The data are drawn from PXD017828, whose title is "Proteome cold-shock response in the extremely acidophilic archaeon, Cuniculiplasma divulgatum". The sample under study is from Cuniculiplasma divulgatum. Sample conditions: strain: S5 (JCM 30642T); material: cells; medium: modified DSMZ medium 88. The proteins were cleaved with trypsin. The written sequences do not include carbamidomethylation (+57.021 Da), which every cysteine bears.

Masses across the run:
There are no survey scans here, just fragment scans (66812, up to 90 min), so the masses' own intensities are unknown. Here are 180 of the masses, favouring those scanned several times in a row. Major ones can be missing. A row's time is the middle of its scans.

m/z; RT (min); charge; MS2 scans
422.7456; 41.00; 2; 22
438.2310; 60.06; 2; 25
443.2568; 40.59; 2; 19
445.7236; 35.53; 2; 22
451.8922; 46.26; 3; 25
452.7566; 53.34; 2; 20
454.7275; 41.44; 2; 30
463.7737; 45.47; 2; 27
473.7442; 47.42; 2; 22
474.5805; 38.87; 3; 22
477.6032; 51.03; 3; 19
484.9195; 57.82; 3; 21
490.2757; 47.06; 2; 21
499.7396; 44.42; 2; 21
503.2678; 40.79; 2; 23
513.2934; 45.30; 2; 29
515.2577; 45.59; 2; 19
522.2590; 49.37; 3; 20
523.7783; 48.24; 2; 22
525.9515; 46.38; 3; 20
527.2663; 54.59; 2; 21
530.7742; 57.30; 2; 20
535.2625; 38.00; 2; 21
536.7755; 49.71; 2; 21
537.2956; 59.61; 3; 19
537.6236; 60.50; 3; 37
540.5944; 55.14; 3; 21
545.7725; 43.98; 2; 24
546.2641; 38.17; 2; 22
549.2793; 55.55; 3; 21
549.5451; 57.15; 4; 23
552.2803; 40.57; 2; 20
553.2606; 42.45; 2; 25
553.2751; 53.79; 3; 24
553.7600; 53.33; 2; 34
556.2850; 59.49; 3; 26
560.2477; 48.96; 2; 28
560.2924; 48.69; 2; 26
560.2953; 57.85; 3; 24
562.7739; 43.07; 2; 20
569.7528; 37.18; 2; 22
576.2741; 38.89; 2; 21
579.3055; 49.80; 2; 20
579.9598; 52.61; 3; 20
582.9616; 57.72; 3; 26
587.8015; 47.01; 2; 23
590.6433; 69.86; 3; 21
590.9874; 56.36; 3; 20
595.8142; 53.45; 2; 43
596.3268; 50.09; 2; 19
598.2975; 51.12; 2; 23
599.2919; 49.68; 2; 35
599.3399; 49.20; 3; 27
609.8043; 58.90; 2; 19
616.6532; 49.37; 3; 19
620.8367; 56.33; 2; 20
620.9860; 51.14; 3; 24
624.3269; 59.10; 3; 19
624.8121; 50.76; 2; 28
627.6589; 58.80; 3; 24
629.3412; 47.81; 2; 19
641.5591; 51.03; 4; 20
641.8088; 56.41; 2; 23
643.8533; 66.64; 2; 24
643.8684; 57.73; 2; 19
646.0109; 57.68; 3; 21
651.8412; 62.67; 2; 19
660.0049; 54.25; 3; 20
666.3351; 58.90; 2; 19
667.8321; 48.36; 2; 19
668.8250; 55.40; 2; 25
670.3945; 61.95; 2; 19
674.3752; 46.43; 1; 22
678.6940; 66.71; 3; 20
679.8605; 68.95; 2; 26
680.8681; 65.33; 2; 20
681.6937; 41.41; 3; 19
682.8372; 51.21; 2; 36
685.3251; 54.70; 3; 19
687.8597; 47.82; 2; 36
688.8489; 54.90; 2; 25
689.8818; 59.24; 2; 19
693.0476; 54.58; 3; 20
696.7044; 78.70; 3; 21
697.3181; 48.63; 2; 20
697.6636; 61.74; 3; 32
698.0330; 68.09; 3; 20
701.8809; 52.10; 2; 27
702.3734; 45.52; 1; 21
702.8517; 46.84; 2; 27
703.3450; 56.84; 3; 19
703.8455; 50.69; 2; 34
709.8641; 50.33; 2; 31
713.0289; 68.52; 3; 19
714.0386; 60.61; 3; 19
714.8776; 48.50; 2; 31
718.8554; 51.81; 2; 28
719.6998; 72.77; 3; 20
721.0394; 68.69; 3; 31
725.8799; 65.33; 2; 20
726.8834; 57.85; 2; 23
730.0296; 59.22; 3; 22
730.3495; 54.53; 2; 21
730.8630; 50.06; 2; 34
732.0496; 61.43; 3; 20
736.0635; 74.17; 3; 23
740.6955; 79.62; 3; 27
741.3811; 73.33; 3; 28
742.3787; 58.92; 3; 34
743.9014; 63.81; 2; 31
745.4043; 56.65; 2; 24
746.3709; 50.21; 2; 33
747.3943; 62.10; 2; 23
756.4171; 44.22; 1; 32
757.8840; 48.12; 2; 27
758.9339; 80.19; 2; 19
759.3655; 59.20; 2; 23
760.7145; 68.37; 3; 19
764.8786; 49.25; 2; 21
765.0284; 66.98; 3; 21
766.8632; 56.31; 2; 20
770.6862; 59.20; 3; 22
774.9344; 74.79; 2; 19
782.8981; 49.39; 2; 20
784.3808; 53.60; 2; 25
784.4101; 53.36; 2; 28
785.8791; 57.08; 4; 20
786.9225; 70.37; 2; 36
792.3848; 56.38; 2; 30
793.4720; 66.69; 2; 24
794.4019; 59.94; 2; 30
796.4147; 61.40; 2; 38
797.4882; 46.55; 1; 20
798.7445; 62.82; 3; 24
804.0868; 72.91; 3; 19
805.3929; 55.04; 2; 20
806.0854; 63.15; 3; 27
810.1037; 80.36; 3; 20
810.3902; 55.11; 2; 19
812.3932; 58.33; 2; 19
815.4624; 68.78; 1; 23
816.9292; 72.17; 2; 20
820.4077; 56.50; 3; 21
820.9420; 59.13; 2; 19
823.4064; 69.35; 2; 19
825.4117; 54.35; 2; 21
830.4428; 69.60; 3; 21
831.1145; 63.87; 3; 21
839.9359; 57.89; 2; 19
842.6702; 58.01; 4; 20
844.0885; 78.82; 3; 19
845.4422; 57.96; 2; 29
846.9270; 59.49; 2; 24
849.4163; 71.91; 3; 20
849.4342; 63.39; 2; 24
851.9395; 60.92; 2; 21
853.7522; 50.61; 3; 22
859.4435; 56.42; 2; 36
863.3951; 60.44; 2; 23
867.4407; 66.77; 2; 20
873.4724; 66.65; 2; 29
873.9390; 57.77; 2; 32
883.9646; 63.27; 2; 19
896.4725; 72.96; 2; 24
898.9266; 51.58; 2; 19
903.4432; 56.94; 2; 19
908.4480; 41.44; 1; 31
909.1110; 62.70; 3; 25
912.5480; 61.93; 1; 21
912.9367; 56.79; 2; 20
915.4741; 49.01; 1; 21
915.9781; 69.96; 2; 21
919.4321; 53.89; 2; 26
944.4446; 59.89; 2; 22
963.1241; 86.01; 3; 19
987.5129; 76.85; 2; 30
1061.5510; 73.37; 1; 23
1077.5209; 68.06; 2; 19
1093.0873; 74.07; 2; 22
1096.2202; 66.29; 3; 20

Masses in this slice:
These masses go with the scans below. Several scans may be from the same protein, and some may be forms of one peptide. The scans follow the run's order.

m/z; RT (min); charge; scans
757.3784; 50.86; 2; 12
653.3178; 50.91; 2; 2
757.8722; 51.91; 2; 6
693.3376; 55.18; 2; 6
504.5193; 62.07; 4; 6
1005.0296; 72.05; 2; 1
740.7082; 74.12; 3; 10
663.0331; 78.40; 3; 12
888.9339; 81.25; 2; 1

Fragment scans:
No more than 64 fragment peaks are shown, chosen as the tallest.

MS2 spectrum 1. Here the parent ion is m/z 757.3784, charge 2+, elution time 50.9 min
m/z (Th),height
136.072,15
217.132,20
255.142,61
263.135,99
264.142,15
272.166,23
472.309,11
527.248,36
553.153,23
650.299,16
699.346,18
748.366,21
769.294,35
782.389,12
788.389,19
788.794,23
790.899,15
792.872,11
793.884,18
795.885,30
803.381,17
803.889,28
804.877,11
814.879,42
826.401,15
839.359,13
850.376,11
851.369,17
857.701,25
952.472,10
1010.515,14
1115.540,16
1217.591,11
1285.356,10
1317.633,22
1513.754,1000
Match: VPTTYTQLYNDAK
Probability: 90%
Close rivals: none close
From: CUT1 family ABC transporter substrate-binding component (CSP5_0850, A0A1N5UA36)
Labelled peaks:
- y12-NH3 2+, 699.346
- prec-H2O 2+, 748.366
- y8, 952.472
- y9, 1115.540
- y11, 1317.633
- prec, 1513.754

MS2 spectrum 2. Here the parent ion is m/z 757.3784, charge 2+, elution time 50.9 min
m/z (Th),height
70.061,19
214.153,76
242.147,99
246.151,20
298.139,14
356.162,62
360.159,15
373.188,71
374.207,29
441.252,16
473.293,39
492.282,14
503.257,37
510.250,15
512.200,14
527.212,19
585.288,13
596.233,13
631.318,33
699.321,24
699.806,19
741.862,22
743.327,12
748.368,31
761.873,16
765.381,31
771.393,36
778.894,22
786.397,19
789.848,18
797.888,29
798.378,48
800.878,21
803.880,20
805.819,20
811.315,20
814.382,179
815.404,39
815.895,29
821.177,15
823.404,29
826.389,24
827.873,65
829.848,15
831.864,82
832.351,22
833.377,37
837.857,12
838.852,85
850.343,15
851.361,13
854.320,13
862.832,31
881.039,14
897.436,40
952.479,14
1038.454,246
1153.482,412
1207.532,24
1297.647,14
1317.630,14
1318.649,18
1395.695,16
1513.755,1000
Match: VPTTYTQLYNDAK
Probability: 60%
Close rivals: another sequence or form, 40%
From: CUT1 family ABC transporter substrate-binding component (CSP5_0850, A0A1N5UA36), if the peptide is right
Labelled peaks:
- y12-NH3 2+, 699.321
- prec-H2O 2+, 748.368
- y8, 952.479
- y11, 1317.630
- prec, 1513.755

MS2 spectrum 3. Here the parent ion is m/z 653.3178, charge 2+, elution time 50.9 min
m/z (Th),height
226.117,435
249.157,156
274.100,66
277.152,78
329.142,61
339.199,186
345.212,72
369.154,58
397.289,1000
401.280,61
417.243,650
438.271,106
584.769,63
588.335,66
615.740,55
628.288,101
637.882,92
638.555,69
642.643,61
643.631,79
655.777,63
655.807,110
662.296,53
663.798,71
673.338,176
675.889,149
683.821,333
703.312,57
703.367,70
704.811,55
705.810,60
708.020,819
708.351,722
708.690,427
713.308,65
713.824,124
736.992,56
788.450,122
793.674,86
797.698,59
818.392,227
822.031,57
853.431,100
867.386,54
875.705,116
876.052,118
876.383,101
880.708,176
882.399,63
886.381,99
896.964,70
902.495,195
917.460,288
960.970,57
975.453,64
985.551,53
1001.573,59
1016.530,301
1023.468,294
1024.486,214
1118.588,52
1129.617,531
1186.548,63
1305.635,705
Match: no peptide assigned

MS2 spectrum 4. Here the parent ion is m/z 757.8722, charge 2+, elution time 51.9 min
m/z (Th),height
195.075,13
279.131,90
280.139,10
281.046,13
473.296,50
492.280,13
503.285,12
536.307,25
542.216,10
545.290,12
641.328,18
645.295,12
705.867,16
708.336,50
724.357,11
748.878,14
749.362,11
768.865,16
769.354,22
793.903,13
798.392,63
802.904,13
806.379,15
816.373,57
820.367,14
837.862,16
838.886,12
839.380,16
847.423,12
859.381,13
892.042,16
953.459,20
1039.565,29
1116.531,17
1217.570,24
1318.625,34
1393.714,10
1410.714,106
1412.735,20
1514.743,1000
Match: no confident match

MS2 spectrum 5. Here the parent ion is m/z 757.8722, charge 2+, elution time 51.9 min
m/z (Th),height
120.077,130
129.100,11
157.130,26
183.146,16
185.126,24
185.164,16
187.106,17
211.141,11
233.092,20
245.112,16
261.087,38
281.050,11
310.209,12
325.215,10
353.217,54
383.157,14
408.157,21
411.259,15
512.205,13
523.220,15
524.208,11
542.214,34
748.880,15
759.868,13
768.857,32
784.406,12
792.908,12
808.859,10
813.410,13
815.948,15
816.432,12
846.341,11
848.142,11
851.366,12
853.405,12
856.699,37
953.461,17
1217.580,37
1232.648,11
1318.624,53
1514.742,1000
Match: unknown

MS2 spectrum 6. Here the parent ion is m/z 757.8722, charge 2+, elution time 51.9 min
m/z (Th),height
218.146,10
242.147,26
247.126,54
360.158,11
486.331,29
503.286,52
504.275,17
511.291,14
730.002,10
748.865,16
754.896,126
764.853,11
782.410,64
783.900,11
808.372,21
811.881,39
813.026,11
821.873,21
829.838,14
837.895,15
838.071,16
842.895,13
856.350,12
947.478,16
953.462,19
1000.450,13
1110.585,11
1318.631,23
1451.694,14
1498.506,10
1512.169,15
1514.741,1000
Match: no reliable match

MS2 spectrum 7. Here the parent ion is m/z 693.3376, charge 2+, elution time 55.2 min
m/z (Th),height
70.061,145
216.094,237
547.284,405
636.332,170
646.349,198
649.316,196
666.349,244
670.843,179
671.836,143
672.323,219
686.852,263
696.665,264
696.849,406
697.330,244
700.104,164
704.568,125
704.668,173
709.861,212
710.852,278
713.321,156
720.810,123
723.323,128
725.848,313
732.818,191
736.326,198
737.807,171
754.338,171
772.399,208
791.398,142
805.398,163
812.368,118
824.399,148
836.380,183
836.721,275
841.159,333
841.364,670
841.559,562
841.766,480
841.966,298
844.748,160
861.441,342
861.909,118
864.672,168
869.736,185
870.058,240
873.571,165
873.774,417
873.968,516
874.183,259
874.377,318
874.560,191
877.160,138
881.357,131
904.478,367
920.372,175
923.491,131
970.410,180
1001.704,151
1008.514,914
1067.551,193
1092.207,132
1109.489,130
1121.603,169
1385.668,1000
Match: VPTTYTQLYNDA
Probability: 50%
Close rivals: another sequence or form, 50%
From: CUT1 family ABC transporter substrate-binding component (CSP5_0850, A0A1N5UA36), if the peptide is right
Labelled peaks:
- y6, 723.323
- b7, 791.398
- b8, 904.478
- y8-NH3, 970.410
- b9, 1067.551

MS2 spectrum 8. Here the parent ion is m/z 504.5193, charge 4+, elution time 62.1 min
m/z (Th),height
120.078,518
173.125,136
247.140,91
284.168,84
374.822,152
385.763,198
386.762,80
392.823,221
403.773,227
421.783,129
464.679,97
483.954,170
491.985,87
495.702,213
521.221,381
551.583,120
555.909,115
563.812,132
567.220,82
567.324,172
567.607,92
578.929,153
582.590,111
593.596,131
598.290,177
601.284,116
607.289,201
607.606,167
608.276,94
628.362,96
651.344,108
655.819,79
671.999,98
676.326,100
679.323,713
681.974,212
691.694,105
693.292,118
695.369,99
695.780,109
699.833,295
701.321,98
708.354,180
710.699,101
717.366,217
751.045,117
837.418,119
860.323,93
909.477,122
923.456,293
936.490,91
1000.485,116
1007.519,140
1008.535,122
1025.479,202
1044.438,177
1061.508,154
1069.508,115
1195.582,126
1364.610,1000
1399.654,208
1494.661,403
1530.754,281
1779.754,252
Match: KFEVGEFVAVNIDPSVHK
Probability: 90%
Close rivals: none close
From: Large ribosomal subunit protein eL21 (rpl21e, A0A1N5SV35)
Labelled peaks:
- imm. F, 120.078
- y2, 284.168
- y5, 567.324
- b7, 837.418
- y8, 909.477
- b8, 936.490
- b9, 1007.519
- y9, 1008.535

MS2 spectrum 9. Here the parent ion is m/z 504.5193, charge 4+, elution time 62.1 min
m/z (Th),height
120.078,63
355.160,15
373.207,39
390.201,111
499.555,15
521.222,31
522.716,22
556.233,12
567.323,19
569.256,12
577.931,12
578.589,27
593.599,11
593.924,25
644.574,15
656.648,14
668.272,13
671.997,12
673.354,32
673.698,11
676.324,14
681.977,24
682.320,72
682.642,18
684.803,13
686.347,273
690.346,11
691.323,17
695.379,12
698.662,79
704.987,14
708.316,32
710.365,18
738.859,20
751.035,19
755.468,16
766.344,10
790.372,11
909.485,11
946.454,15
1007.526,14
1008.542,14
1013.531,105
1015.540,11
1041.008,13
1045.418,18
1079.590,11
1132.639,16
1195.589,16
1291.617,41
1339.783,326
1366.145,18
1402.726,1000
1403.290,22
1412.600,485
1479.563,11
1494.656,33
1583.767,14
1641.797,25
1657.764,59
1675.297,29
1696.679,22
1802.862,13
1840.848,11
Same precursor as scan 8 and at about the same time. Recurring here: that scan's b9, y5, y8 and y9.
Match: KFEVGEFVAVNIDPSVHK
Probability: 90%
Close rivals: none close
From: Large ribosomal subunit protein eL21 (rpl21e, A0A1N5SV35)
Labelled peaks:
- imm. F, 120.078
- y5, 567.323
- b6, 690.346
- y8, 909.485
- b9, 1007.526
- y9, 1008.542
- y10, 1079.590

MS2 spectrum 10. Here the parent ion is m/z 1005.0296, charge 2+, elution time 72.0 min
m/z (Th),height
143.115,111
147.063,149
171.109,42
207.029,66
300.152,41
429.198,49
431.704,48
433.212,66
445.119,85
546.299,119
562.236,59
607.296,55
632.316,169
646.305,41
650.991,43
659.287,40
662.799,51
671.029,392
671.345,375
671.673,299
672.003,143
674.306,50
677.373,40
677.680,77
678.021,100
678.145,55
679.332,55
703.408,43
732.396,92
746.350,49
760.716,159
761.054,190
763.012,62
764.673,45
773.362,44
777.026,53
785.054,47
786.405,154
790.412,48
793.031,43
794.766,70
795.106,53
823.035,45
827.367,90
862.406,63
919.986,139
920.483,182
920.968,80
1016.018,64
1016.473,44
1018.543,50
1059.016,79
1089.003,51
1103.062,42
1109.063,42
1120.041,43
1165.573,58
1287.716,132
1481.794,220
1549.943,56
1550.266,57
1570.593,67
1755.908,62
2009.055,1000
Match: GIEEVGAVVHSIDEIAVGSK
Probability: 90%
Close rivals: none close
From: DUF211 domain-containing protein (CPM_0786, A0A1N5U327)
Labelled peaks:
- a2, 143.115
- b3, 300.152
- b4, 429.198
- y13 2+, 677.373
- y7, 703.408
- y15-H2O 2+, 732.396
- y18 2+, 919.986
- y18 2+ iso1, 920.483
- y10, 1018.543
- y15, 1481.794
- prec, 2009.055

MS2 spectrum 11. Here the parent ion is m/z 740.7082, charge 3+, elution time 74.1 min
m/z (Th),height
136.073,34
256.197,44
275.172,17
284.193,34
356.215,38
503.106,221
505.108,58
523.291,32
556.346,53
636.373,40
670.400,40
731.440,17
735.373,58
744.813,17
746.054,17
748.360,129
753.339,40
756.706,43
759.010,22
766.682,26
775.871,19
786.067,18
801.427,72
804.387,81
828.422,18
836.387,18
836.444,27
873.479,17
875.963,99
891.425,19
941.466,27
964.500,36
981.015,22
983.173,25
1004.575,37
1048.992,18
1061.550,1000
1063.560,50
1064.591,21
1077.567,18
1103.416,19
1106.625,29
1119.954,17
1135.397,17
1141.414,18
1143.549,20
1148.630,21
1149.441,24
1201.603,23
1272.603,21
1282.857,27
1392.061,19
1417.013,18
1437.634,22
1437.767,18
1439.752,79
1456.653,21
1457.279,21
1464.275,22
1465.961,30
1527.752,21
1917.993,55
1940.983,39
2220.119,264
Match: GGSTPAASAQLMAYLMNPAIQK
Probability: 90%
Close rivals: none close
From: CUT1 family ABC transporter substrate-binding component (CSP5_0850, A0A1N5UA36)
Labelled peaks:
- y2, 275.172
- y5, 556.346
- y6, 670.400
- y7, 801.427
- b11, 941.466
- y9, 1077.567
- b13, 1143.549
- y10, 1148.630
- y18, 1917.993
- prec, 2220.119

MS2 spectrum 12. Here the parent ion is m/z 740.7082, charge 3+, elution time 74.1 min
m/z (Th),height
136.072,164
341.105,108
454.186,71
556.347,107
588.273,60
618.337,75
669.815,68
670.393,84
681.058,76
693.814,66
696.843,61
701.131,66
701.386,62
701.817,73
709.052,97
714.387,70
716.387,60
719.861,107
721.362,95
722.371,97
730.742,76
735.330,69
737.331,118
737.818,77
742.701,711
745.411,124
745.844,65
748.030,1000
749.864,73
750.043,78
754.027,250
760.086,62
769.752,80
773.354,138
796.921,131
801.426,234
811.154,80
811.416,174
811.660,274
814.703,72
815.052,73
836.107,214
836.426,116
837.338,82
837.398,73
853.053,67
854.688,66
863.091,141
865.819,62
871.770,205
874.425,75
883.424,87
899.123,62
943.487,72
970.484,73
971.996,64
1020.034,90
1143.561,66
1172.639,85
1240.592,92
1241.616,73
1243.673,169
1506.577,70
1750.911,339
The same precursor as scan 11 and at about the same time. Recurring here: that scan's b13, y5, y6 and y7.
Match: GGSTPAASAQLMAYLMNPAIQK
Probability: 60%
Close rivals: another sequence or form, 40%
From: CUT1 family ABC transporter substrate-binding component (CSP5_0850, A0A1N5UA36), if the peptide is right
Labelled peaks:
- y5, 556.347
- y6, 670.393
- y7, 801.426
- b13, 1143.561

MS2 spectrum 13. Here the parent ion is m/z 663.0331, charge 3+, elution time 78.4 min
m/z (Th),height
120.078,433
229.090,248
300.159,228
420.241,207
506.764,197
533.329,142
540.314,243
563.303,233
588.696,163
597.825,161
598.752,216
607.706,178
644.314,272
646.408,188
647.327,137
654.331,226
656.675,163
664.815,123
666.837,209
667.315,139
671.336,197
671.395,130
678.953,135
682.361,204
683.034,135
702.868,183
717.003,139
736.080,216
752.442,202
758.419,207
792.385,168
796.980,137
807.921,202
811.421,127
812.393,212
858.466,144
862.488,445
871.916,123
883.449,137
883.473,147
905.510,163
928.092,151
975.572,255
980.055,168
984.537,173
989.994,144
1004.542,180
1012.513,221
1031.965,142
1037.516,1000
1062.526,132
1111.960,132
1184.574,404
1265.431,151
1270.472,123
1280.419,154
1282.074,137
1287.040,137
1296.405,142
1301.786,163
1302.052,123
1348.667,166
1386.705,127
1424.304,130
Match: GINRPTLMELSEIISSVK
Probability: 90%
Close rivals: none close
From: DUF211 domain-containing protein (CPM_0786, A0A1N5U327)
Labelled peaks:
- y4, 420.241
- b9 2+, 506.764
- y5, 533.329
- b10 2+, 563.303
- b11-H2O 2+, 597.825
- y6, 646.408
- b12 2+, 671.336
- b7, 752.442
- y7-NH3, 758.419
- y8, 862.488
- b8, 883.473
- y9, 975.572
- b9, 1012.513

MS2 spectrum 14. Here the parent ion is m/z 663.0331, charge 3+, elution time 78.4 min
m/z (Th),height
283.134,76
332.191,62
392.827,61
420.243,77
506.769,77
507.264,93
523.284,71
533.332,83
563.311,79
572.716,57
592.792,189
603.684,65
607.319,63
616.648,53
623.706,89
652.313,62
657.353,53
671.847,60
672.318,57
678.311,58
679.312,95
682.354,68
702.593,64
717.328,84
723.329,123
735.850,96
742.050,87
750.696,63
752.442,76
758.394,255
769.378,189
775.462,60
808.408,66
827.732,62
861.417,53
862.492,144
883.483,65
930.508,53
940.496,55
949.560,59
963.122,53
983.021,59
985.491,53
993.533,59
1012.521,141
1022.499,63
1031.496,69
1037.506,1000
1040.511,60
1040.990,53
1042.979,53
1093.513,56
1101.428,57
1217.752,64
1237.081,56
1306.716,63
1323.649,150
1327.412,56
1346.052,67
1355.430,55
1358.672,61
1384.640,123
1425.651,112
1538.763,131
Same precursor as scan 13 and at about the same time. Shared peaks include that scan's b7, b8, b9, b9 2+, b10 2+, y4, y5 and y8.
Match: GINRPTLMELSEIISSVK
Probability: 90%
Close rivals: none close
From: DUF211 domain-containing protein (CPM_0786, A0A1N5U327)
Labelled peaks:
- y4, 420.243
- b9 2+, 506.769
- y5, 533.332
- b10 2+, 563.311
- prec-NH3 3+, 657.353
- b7, 752.442
- y7, 775.462
- y8, 862.492
- b8, 883.483
- b9, 1012.521

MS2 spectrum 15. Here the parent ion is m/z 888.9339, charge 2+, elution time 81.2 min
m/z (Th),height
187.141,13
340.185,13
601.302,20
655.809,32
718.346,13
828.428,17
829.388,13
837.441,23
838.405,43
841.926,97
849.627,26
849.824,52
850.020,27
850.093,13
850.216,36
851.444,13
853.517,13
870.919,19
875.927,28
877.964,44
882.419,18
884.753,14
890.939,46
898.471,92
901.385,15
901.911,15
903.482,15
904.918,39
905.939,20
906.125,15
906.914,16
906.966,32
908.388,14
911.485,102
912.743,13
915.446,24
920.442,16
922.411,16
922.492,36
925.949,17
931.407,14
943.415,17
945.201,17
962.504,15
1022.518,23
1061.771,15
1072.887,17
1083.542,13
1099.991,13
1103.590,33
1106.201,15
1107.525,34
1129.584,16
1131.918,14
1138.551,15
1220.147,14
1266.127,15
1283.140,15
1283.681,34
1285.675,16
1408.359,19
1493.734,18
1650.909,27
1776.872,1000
Match: SPVSWIGEWQTLMDK
Probability: 60%
Close rivals: another sequence or form, 40%
From: CUT1 family ABC transporter substrate-binding component (CSP5_0850, A0A1N5UA36), if the peptide is right
Labelled peaks:
- y6-NH3, 718.346
- b8-H2O, 838.405
- y9, 1107.525
- y12, 1493.734
- prec, 1776.872

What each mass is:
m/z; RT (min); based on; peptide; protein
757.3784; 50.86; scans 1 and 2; VPTTYTQLYNDAK; CUT1 family ABC transporter substrate-binding component (A0A1N5UA36)
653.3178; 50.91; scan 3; unlabelled; -
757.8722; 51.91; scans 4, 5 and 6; unlabelled; -
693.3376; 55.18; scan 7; VPTTYTQLYNDA (uncertain); CUT1 family ABC transporter substrate-binding component (A0A1N5UA36), if the peptide is right
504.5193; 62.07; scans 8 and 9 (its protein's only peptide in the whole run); KFEVGEFVAVNIDPSVHK; rpl21e (rests on one peptide)
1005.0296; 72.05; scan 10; GIEEVGAVVHSIDEIAVGSK; DUF211 domain-containing protein (A0A1N5U327)
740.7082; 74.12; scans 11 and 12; GGSTPAASAQLMAYLMNPAIQK; CUT1 family ABC transporter substrate-binding component (A0A1N5UA36)
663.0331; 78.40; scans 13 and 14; GINRPTLMELSEIISSVK; DUF211 domain-containing protein (A0A1N5U327)
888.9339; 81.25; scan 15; SPVSWIGEWQTLMDK (uncertain); CUT1 family ABC transporter substrate-binding component (A0A1N5UA36), if the peptide is right

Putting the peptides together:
- Scans 1 and 11: 2 peptides of CUT1 family ABC transporter substrate-binding component (CSP5_0850, A0A1N5UA36). These scans cover residues 80-101 and 271-283 of its 471 residues. Scans 2, 7, 12 and 15 may belong here too.
- Scans 10, 13 and 14: 2 peptides of DUF211 domain-containing protein (CPM_0786, A0A1N5U327). These scans cover residues 13-30 and 66-85 of its 94 residues.